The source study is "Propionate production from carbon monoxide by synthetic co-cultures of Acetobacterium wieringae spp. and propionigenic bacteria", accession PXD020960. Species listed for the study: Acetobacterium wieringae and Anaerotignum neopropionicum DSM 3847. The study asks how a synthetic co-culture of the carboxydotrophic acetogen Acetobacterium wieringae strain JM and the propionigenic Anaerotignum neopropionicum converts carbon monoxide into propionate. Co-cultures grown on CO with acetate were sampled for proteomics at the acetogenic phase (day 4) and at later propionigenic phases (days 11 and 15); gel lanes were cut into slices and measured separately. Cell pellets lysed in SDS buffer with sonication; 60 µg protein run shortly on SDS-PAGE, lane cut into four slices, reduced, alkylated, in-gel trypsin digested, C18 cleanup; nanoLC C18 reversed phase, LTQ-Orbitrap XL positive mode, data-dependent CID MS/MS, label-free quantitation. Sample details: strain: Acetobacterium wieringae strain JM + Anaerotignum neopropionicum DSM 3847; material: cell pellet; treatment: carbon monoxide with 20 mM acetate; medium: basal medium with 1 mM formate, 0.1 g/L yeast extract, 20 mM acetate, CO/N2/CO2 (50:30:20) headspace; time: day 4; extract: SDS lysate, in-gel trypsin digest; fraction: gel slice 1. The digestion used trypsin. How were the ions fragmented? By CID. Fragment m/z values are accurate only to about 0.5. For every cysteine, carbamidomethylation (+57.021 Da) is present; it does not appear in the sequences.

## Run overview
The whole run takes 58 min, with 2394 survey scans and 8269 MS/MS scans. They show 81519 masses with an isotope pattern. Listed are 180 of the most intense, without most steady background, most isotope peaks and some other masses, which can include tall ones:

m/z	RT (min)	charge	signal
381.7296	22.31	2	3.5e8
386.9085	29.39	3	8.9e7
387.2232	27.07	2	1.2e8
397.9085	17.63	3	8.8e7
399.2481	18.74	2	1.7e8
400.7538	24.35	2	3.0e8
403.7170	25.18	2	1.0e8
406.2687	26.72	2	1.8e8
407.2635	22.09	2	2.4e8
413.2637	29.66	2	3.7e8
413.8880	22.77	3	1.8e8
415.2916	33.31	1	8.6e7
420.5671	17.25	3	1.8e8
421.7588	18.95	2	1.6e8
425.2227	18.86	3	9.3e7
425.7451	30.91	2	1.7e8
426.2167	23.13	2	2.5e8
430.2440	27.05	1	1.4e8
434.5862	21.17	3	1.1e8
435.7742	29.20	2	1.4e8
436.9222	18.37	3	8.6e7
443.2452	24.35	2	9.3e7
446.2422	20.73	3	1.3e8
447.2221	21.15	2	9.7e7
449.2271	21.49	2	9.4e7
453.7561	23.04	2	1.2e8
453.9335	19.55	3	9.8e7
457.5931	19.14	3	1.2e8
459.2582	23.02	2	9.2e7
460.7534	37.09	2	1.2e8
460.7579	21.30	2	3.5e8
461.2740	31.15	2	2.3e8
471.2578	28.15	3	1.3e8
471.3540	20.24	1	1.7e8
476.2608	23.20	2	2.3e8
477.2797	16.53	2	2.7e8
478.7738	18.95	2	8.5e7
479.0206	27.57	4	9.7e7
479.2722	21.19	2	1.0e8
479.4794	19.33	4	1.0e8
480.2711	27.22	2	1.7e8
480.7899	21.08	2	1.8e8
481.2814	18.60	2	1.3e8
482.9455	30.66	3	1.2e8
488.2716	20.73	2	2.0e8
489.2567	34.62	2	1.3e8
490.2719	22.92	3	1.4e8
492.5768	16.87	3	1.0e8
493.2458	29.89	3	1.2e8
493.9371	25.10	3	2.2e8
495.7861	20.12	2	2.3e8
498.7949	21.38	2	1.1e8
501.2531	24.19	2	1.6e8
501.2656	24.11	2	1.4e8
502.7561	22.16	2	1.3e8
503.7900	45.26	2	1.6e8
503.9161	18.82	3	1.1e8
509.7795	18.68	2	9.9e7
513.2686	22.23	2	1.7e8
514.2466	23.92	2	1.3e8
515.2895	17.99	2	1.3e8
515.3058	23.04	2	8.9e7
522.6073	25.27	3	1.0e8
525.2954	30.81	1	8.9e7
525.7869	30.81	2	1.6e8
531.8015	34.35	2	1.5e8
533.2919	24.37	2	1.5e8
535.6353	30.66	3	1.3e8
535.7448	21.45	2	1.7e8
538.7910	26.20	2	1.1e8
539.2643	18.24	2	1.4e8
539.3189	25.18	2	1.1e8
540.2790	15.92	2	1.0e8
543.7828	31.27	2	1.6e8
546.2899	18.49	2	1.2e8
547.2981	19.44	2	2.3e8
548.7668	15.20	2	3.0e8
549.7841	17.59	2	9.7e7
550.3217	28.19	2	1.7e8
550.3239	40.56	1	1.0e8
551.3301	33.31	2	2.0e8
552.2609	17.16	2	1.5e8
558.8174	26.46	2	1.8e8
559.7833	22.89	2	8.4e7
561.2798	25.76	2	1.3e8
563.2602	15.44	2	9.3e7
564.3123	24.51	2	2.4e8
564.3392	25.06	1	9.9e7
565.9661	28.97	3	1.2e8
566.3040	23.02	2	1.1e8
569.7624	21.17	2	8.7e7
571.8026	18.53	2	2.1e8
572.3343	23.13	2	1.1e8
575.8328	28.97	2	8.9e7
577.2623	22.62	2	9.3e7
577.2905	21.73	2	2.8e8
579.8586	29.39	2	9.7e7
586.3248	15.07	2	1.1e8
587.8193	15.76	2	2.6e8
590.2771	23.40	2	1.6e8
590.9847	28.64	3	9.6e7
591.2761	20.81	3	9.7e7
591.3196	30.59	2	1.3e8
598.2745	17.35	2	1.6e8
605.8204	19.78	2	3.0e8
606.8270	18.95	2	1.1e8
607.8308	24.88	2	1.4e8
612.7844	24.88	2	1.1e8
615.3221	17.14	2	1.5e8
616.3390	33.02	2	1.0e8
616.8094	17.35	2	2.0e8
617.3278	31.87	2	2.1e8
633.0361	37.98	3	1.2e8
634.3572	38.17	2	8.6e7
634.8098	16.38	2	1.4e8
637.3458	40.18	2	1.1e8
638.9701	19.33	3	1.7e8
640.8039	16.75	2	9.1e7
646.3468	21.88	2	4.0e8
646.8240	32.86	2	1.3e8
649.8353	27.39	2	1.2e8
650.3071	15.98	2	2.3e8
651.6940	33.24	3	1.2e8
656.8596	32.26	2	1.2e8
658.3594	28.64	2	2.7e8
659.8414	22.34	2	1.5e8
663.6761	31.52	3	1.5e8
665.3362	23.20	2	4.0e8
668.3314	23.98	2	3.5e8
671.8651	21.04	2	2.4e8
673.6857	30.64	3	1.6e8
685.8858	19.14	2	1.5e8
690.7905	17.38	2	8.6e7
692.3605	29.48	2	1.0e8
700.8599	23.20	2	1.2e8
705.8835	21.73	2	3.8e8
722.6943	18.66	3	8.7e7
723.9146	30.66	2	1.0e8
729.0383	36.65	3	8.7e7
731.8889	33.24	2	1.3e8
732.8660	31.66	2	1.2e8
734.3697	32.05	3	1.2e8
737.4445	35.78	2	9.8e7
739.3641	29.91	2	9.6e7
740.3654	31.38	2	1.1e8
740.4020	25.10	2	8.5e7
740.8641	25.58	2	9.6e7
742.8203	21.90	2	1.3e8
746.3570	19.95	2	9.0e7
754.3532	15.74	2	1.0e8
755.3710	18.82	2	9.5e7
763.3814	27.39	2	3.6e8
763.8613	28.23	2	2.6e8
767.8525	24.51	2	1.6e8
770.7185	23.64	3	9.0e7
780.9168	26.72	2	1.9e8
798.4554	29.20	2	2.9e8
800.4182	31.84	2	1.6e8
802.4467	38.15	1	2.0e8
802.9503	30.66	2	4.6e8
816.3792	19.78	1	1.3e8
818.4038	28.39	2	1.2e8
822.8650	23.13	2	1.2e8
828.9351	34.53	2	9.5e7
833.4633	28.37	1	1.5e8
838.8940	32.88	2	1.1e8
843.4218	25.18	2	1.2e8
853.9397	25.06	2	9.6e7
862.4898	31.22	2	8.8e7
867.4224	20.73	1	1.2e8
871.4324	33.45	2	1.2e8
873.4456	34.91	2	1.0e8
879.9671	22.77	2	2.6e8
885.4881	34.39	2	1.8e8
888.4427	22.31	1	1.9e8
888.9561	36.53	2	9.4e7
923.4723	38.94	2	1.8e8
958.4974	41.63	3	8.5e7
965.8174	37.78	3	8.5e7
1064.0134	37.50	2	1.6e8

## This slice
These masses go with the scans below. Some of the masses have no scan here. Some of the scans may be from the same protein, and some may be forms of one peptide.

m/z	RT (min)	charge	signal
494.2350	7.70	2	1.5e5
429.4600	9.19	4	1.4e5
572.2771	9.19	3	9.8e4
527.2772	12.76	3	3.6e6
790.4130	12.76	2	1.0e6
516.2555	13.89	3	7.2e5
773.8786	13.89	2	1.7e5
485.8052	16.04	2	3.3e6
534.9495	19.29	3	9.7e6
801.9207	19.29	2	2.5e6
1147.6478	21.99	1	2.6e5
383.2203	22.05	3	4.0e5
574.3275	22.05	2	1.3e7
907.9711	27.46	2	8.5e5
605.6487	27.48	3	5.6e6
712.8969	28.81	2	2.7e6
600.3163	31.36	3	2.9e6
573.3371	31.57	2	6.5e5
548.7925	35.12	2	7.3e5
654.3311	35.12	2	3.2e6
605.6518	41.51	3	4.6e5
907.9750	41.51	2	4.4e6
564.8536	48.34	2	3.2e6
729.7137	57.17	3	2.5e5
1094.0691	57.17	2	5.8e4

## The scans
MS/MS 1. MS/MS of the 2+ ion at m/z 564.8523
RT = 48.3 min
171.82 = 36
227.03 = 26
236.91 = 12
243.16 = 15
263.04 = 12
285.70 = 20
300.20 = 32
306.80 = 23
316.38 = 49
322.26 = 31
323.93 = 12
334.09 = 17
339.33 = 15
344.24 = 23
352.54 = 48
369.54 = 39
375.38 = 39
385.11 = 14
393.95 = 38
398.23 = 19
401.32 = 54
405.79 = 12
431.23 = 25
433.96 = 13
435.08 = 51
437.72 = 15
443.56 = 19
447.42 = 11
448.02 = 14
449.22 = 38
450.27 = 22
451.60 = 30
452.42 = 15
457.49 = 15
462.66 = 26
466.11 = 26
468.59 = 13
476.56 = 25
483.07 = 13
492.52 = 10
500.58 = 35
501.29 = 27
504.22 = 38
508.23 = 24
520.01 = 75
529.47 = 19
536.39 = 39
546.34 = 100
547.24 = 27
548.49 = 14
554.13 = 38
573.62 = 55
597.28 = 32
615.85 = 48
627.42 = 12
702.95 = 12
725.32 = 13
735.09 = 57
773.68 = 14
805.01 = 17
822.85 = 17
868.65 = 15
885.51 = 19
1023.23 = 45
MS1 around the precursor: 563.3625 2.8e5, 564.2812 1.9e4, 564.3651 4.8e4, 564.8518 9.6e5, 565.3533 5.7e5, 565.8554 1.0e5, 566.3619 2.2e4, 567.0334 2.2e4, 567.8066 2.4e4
Plausible peptides:
- ELLSIATLLR	0.65
Fragment matches:
* 243.16 = b2
* 401.32 = y3
* 500.58 = y9++
* 573.62 = y5
* 627.42 = b6
* 773.68 = y7
* 868.65 = y8-H2O

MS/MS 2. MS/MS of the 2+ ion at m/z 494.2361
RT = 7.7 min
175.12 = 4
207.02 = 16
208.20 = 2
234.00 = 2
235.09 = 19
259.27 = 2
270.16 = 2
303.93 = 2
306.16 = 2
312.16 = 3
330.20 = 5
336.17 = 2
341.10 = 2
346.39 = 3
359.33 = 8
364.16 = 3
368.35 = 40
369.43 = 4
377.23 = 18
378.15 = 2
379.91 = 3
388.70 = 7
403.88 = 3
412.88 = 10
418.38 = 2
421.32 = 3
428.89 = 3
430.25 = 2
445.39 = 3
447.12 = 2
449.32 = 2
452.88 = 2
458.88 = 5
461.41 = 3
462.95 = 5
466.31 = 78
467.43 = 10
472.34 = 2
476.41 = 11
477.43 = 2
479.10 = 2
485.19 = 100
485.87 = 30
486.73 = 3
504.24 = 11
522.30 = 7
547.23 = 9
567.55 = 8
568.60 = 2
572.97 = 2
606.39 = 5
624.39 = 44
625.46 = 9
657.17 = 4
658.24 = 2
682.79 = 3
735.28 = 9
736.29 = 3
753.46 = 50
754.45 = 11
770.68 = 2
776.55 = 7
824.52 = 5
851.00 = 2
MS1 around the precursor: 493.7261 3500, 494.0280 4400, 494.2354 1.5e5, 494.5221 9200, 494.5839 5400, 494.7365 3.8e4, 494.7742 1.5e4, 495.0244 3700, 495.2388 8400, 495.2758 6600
Plausible peptides:
- YAEGTPGHR	0.99
Fragment matches:
* 175.12 = y1
* 235.09 = b2
* 312.16 = y2
* 336.17 = a3
* 364.16 = b3
* 368.35 = y7-H2O++
* 377.23 = y7++
* 412.88 = y8++
* 421.32 = b4
* 449.32 = y4-NH3
* 466.31 = y4
* 467.43 = y4 M+1
* 485.19 = precursor-H2O++
* 504.24 = b5-H2O
* 522.30 = b5
* 567.55 = y5
* 568.60 = y5 M+1
* 606.39 = y6-H2O
* 624.39 = y6
* 625.46 = y6 M+1
* 753.46 = y7
* 754.45 = y7 M+1
* 824.52 = y8

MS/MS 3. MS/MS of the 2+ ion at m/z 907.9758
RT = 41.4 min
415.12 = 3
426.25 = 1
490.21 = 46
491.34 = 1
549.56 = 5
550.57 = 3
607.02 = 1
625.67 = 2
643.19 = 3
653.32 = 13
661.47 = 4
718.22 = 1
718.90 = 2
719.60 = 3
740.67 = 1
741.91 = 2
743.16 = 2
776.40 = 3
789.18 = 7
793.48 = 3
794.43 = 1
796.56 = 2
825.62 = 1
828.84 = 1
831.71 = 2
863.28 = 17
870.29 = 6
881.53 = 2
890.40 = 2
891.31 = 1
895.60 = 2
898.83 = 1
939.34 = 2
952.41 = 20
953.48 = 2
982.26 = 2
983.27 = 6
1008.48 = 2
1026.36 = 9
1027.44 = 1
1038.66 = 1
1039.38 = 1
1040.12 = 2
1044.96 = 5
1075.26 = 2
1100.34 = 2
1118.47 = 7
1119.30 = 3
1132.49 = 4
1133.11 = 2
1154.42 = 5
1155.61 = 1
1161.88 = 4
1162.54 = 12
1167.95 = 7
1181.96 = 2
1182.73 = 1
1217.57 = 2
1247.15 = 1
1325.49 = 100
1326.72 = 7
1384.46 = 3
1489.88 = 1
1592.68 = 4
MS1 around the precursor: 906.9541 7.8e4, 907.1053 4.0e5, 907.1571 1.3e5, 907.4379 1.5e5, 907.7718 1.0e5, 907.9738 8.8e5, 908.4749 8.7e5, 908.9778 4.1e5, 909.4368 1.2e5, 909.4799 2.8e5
Plausible peptides:
- VAFLTEKYPLYPGLM(+15.99)G	0.99
Fragment matches:
* 490.21 = y5
* 491.34 = y5 M+1
* 643.19 = b6-H2O
* 653.32 = y6
* 661.47 = b6
* 789.18 = b7
* 863.28 = y8
* 952.41 = b8
* 953.48 = b8 M+1
* 1026.36 = y9
* 1027.44 = y9 M+1
* 1154.42 = y10
* 1155.61 = y10 M+1
* 1162.54 = b10
* 1325.49 = b11
* 1384.46 = y12
* 1592.68 = b14

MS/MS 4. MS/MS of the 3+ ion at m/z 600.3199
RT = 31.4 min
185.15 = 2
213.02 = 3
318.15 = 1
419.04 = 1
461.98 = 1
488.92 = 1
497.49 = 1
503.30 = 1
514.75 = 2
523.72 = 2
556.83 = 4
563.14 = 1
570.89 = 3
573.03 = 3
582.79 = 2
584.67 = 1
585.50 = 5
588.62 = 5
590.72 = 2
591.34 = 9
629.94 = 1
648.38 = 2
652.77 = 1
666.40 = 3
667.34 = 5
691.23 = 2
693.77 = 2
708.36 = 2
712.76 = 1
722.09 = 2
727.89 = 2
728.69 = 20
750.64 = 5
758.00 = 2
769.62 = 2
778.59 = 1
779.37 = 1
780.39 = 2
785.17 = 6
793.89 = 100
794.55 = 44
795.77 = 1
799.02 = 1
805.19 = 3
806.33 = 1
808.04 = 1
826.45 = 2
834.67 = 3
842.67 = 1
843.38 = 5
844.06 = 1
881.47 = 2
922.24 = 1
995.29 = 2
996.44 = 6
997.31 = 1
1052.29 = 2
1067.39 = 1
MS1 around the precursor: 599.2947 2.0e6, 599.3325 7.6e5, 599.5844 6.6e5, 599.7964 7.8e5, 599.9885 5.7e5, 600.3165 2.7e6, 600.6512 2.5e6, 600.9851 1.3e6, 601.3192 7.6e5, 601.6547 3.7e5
Plausible peptides:
- IVSGGTDNHLMLLDVSK	0.99
Fragment matches:
* 213.02 = b2
* 585.50 = y10++
* 667.34 = b13-H2O++
* 750.64 = y14++
* 793.89 = y15++
* 843.38 = y16++

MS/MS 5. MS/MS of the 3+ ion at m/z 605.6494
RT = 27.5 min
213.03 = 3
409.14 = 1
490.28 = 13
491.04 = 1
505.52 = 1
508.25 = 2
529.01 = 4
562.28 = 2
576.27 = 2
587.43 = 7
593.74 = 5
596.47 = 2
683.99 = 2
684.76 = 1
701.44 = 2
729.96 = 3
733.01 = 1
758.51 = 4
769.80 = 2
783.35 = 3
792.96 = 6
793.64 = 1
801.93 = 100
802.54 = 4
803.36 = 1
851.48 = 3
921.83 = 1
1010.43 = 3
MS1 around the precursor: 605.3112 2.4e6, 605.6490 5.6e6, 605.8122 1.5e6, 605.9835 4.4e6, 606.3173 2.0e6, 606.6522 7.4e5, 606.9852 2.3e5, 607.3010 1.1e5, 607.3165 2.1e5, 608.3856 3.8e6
Relative to scan 4, the neutral mass is about 15.99 Da heavier. Shared peaks include that scan's b2. Moved by the same mass, divided by the ion's charge: scan 4's y10++ to 593.74, y14++ to 758.51, y15++ to 801.93, y16++ to 851.48.
Plausible peptides:
- IVSGGTDNHLM(+15.99)LLDVSK	0.90
Fragment matches:
* 213.03 = b2
* 593.74 = y10++
* 701.44 = y12++
* 729.96 = y13++
* 758.51 = y14++
* 792.96 = y15-H2O++
* 801.93 = y15++
* 851.48 = y16++

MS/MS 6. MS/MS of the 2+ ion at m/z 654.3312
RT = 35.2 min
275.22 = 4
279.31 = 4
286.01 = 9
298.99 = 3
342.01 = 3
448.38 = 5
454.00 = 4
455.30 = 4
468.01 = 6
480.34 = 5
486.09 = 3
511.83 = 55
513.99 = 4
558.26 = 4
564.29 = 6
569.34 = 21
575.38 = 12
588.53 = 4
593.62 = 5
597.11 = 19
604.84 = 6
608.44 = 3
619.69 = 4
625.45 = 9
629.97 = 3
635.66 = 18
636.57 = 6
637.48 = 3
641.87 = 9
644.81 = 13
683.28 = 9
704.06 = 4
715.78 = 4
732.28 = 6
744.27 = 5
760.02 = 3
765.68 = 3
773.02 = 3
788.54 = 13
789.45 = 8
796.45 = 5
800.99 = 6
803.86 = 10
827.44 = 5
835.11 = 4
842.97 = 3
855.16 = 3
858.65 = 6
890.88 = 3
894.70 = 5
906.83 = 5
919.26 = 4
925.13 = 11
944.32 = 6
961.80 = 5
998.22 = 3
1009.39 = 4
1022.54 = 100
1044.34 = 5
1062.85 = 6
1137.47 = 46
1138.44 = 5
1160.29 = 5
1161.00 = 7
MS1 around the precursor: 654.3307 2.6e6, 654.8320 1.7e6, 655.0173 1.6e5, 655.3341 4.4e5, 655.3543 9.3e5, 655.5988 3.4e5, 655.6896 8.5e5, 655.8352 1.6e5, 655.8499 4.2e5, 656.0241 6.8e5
Plausible peptides:
- VADPEIYELMK	0.99
Fragment matches:
* 286.01 = b3
* 511.83 = y8++
* 569.34 = y9++
* 625.45 = b6
* 683.28 = y5
* 788.54 = b7
* 789.45 = b7 M+1
* 796.45 = y6
* 925.13 = y7
* 1022.54 = y8
* 1137.47 = y9
* 1138.44 = y9 M+1

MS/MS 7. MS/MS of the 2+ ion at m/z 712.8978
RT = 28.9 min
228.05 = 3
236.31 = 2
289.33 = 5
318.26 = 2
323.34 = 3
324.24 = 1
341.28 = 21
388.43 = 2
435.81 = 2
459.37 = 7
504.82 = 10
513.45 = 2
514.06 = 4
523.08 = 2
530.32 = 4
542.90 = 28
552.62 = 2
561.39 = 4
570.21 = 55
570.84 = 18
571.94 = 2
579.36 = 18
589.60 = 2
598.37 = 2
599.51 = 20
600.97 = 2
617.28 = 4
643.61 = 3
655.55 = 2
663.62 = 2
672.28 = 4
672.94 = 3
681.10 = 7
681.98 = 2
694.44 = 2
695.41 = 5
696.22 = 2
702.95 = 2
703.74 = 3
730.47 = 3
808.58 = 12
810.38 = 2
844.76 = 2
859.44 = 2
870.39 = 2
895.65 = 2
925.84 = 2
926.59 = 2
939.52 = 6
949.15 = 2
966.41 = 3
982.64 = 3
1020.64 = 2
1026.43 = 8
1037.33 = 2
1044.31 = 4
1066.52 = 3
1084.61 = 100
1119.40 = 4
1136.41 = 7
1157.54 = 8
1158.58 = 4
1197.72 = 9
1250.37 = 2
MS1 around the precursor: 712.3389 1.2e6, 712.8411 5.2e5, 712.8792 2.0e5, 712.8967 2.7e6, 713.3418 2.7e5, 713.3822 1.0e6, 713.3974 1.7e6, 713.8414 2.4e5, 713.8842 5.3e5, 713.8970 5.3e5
Plausible peptides:
- NLLPQESLAAVNR	0.99
Fragment matches:
* 228.05 = b2
* 289.33 = y2
* 323.34 = b3-H2O
* 341.28 = b3
* 459.37 = y4
* 530.32 = y5
* 542.90 = y10++
* 599.51 = y11++
* 695.41 = b6
* 696.22 = b6 M+1
* 730.47 = y7
* 859.44 = y8
* 1066.52 = y10-H2O
* 1084.61 = y10
* 1197.72 = y11

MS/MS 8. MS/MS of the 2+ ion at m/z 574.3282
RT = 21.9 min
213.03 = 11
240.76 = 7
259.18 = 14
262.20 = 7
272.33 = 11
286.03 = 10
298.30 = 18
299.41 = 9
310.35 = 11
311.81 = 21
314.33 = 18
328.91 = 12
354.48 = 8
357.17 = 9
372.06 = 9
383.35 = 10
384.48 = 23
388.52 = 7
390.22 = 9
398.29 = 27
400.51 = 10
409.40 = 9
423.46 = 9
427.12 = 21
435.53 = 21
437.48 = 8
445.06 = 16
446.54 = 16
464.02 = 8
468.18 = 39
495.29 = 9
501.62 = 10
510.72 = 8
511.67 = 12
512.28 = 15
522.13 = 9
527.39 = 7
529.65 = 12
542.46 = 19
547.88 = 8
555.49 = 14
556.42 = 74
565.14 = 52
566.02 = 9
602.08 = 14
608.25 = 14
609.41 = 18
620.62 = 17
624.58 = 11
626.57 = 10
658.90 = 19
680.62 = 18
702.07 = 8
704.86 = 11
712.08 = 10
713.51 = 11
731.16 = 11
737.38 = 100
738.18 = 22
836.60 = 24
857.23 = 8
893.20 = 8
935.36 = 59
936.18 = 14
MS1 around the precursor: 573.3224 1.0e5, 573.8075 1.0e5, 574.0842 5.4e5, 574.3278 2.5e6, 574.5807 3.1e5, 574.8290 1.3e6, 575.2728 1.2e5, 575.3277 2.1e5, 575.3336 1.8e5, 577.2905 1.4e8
Plausible peptides:
- LVVVGASSYPR	0.99
Fragment matches:
* 213.03 = b2
* 272.33 = y2
* 383.35 = a4
* 468.18 = b5 or y9++
* 522.13 = y4
* 565.14 = precursor-H2O++
* 609.41 = y5
* 626.57 = b7
* 713.51 = b8
* 737.38 = y7
* 836.60 = y8
* 935.36 = y9
* 936.18 = y9 M+1

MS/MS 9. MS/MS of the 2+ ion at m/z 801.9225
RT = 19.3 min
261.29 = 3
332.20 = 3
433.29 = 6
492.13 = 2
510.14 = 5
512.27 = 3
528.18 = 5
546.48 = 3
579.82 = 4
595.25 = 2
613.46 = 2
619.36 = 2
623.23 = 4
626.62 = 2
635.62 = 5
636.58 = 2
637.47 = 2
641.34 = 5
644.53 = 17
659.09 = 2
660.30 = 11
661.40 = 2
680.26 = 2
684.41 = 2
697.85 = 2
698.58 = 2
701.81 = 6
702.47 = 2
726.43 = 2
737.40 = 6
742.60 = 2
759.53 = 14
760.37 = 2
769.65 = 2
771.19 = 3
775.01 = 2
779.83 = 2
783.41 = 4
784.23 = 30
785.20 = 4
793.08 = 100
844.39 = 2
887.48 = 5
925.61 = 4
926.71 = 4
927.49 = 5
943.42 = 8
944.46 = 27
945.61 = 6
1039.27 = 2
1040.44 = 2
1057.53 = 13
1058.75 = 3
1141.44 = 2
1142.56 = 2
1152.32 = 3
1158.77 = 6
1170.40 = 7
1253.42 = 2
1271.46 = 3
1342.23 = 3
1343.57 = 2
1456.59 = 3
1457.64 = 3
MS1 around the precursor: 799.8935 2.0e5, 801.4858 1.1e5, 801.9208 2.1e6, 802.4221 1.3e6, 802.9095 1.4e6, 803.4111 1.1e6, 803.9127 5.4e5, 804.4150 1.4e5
Plausible peptides:
- EADETLGKVNITANK	0.99
Fragment matches:
* 261.29 = y2
* 332.20 = y3
* 433.29 = y4
* 579.82 = y11++
* 641.34 = b6-H2O
* 644.53 = y12++
* 659.09 = b6
* 660.30 = y6
* 661.40 = y6 M+1
* 701.81 = y13++
* 737.40 = y14++
* 759.53 = y7
* 760.37 = y7 M+1
* 793.08 = precursor-H2O++
* 844.39 = b8
* 887.48 = y8
* 927.49 = y9-NH3
* 943.42 = b9
* 944.46 = y9
* 945.61 = y9 M+1
* 1057.53 = y10 or b10
* 1158.77 = y11
* 1170.40 = b11
* 1271.46 = b12
* 1456.59 = b14
* 1457.64 = b14 M+1

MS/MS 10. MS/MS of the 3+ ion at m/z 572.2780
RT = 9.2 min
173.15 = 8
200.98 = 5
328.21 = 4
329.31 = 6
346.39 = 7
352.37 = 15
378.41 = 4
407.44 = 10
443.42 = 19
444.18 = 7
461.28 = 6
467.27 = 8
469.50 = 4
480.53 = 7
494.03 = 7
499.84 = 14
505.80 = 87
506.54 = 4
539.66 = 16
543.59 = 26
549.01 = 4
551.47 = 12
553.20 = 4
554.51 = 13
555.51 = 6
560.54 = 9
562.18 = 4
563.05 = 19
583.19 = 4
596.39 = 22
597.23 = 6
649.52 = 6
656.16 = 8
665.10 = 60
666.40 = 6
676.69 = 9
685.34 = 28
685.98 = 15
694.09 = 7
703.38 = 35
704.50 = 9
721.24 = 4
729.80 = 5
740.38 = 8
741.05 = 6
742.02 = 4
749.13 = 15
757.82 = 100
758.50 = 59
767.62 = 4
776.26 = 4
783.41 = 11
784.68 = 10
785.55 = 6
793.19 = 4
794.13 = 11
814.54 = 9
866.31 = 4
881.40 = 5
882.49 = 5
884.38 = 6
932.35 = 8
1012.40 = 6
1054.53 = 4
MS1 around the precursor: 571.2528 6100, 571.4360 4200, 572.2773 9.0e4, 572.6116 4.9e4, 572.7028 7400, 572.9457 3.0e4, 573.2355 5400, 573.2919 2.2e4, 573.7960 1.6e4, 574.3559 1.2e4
Plausible peptides:
- SLGEHCVTQGGKDQAK	0.99
Fragment matches:
* 173.15 = a2
* 328.21 = y3-H2O
* 346.39 = y3
* 352.37 = y7++
* 407.44 = y8-H2O++
* 461.28 = y4
* 505.80 = y14+++
* 543.59 = y15+++
* 596.39 = y11++
* 665.10 = y12++
* 685.34 = b13++ or y7-H2O
* 703.38 = y7
* 704.50 = y7 M+1
* 749.13 = y14-H2O++ or b14++
* 757.82 = y14++
* 783.41 = b7
* 784.68 = b15++
* 814.54 = y15++
* 884.38 = b8
* 932.35 = y9
* 1012.40 = b9

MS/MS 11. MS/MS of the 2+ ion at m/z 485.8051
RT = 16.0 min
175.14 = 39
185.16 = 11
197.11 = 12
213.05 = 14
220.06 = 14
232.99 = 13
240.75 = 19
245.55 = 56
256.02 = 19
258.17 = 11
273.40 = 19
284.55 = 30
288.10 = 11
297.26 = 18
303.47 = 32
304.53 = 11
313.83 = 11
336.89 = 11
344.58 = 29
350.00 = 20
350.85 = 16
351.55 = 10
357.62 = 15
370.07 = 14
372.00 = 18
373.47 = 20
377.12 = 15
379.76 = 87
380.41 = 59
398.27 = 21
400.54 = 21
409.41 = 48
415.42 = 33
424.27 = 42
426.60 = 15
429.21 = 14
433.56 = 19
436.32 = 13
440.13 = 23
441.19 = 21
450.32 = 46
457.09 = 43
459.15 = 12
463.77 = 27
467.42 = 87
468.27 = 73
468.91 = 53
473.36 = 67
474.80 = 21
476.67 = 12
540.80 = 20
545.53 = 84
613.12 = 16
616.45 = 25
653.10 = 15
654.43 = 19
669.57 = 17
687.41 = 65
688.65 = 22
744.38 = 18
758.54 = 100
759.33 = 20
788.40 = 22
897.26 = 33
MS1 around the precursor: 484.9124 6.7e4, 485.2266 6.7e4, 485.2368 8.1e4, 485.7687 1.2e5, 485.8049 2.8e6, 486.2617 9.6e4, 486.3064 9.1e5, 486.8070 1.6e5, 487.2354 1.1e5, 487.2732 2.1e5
Plausible peptides:
- VLAAALEKR	0.99
Fragment matches:
* 175.14 = y1
* 185.16 = a2
* 213.05 = b2
* 273.40 = y4++
* 303.47 = y2
* 344.58 = y6++
* 379.76 = y7++
* 436.32 = y8++
* 545.53 = y4
* 616.45 = y5
* 687.41 = y6
* 758.54 = y7

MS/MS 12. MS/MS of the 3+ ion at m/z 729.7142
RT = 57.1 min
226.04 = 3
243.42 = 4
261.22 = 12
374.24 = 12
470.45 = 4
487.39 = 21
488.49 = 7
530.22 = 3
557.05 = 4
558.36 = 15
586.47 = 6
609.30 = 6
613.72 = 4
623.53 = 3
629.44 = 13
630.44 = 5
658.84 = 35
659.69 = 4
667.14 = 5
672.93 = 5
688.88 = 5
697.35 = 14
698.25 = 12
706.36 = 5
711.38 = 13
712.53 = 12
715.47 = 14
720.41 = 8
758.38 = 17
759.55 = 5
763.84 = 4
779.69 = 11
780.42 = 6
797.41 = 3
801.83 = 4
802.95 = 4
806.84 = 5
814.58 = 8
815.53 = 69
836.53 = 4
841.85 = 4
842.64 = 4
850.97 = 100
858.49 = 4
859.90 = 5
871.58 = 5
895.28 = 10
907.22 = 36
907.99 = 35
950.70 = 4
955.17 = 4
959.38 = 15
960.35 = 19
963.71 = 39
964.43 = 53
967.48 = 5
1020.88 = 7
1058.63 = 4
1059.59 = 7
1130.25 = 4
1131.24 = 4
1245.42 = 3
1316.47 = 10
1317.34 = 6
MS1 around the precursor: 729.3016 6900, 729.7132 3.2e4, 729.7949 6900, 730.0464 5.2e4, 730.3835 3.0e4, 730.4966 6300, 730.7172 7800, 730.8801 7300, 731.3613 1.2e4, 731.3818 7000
Plausible peptides:
- GLVEADM(+15.99)EVVADAIEAALINK	0.99
Fragment matches:
* 261.22 = y2
* 374.24 = y3
* 487.39 = y4
* 488.49 = y4 M+1
* 530.22 = b10++
* 558.36 = y5
* 623.53 = b12++
* 629.44 = y6
* 630.44 = y6 M+1
* 658.84 = b13++
* 706.36 = b14-H2O++
* 715.47 = b14++
* 758.38 = y7
* 759.55 = y7 M+1
* 779.69 = b15++
* 801.83 = y15++
* 815.53 = b16++
* 850.97 = b17++
* 871.58 = y8
* 895.28 = y17++
* 907.22 = b18++
* 955.17 = b19-H2O++
* 959.38 = y18++
* 960.35 = b9
* 964.43 = b19++
* 1059.59 = b10
* 1245.42 = b12
* 1316.47 = b13
* 1317.34 = b13 M+1

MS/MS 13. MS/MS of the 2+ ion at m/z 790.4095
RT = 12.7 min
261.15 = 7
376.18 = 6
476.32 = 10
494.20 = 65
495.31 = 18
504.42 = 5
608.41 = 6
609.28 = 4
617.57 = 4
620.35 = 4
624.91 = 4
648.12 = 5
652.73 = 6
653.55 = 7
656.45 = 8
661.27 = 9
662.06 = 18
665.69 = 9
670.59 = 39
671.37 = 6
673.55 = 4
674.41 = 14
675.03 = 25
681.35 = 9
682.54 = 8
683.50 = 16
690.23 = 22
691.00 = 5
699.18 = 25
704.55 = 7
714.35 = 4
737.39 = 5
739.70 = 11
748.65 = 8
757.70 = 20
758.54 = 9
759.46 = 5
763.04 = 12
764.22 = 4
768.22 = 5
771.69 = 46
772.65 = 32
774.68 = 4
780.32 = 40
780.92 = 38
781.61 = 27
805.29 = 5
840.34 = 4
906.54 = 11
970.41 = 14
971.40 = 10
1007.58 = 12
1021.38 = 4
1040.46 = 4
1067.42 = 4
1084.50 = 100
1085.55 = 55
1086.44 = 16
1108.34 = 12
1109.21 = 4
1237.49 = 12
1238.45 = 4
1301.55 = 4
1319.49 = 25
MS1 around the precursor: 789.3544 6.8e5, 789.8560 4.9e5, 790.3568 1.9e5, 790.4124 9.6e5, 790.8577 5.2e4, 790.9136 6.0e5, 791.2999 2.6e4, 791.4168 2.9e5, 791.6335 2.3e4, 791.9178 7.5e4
Plausible peptides:
- TIQETTTTSIKDNK	0.99
Fragment matches:
* 261.15 = y2
* 376.18 = y3
* 656.45 = b6-H2O
* 674.41 = b6
* 683.50 = y12++
* 704.55 = y6
* 739.70 = y13++
* 780.92 = precursor-H2O++
* 805.29 = y7
* 906.54 = y8
* 1007.58 = y9
* 1108.34 = y10
* 1109.21 = y10 M+1
* 1237.49 = y11
* 1238.45 = y11 M+1
* 1301.55 = b12-H2O
* 1319.49 = b12

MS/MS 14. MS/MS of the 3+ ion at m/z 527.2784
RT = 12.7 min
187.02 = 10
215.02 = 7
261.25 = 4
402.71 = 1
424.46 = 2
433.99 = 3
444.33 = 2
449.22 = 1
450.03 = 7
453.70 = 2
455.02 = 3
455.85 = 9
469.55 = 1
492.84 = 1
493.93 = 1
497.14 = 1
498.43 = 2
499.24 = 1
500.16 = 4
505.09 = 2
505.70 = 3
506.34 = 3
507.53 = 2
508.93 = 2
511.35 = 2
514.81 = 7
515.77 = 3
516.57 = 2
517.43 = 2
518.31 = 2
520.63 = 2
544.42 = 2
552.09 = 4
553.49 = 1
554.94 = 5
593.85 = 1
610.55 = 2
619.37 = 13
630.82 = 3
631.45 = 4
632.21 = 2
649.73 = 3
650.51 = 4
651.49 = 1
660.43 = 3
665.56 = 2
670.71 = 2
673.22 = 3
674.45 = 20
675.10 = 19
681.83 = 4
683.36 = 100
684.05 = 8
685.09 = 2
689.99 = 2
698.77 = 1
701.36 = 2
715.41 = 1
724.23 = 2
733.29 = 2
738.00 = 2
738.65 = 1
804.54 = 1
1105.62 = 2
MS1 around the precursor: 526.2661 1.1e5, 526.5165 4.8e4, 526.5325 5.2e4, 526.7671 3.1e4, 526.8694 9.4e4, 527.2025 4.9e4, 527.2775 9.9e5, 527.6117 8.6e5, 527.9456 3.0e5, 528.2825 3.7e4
Same neutral mass as scan 13, at another charge and at about the same time. Recurring here: scan 13's b6, y2 and y12++.
Plausible peptides:
- TIQETTTTSIKDNK	0.90
Fragment matches:
* 187.02 = a2
* 215.02 = b2
* 261.25 = y2
* 453.70 = y8++
* 455.85 = y12+++
* 554.94 = y10++
* 619.37 = y11++
* 660.43 = b12++
* 674.45 = b6
* 683.36 = y12++

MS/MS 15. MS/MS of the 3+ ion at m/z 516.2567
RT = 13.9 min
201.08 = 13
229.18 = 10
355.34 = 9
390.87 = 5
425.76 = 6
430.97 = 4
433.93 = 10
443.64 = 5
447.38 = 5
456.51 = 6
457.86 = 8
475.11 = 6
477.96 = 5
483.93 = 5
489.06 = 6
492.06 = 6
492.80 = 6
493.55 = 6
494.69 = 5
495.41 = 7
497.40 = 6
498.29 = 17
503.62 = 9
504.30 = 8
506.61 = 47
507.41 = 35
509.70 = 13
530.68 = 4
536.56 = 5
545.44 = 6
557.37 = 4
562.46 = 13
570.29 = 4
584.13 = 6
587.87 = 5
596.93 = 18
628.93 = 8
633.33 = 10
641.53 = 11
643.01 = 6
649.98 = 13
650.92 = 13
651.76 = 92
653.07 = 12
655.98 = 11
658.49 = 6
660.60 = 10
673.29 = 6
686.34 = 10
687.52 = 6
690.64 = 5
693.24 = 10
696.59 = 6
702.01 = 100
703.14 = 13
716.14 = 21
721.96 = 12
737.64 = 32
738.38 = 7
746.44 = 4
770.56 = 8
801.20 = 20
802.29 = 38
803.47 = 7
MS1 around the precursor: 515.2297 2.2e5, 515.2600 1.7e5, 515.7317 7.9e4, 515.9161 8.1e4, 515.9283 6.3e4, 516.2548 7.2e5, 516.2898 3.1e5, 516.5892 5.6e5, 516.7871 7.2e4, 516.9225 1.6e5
Plausible peptides:
- KILGPEEM(+15.99)ADNASR	0.90
Fragment matches:
* 355.34 = b3
* 390.87 = y7++
* 447.38 = y4
* 457.86 = b8++
* 493.55 = b9++
* 562.46 = y5
* 596.93 = y11++
* 633.33 = y6

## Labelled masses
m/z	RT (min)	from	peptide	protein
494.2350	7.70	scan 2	YAEGTPGHR	glyA
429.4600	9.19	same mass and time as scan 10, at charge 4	SLGEHCVTQGGKDQAK	mutS2
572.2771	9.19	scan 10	SLGEHCVTQGGKDQAK	mutS2
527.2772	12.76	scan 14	TIQETTTTSIKDNK	mutS2
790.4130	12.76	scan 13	TIQETTTTSIKDNK	mutS2
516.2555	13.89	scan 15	KILGPEEM(+15.99)ADNASR	mutS2
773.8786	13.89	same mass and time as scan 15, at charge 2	KILGPEEM(+15.99)ADNASR	mutS2
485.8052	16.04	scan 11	VLAAALEKR	glyA
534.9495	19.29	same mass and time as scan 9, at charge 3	EADETLGKVNITANK	glyA
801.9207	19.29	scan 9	EADETLGKVNITANK	glyA
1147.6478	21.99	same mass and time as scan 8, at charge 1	LVVVGASSYPR	glyA
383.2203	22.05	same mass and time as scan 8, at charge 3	LVVVGASSYPR	glyA
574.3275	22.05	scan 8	LVVVGASSYPR	glyA
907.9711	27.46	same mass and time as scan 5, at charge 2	IVSGGTDNHLM(+15.99)LLDVSK	glyA
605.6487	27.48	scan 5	IVSGGTDNHLM(+15.99)LLDVSK	glyA
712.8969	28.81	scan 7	NLLPQESLAAVNR	mutS2
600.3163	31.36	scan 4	IVSGGTDNHLMLLDVSK	glyA
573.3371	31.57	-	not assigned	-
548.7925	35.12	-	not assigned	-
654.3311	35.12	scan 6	VADPEIYELMK	glyA
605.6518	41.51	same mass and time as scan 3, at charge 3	VAFLTEKYPLYPGLM(+15.99)G	glyA
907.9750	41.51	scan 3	VAFLTEKYPLYPGLM(+15.99)G	glyA
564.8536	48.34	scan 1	ELLSIATLLR (uncertain)	mutS2, if the peptide is right
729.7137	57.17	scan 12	GLVEADM(+15.99)EVVADAIEAALINK	glyA
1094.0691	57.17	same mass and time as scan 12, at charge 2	GLVEADM(+15.99)EVVADAIEAALINK	glyA

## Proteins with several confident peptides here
- Scans 2, 3, 4, 5, 6, 8, 9, 11 and 12: 8 peptides of Serine hydroxymethyltransferase (glyA, A0A5D0WWH9). These scans cover residues 8-18, 53-61, 168-178, 293-301, 305-321, 328-342, 369-389 and 398-413 of its 413 residues.
- Scans 7, 10, 13, 14 and 15: 4 peptides of Endonuclease MutS2 (mutS2, A0A5D0WH39). These scans cover residues 17-45, 138-151 and 595-608 of its 789 residues. Scan 1 may belong here too.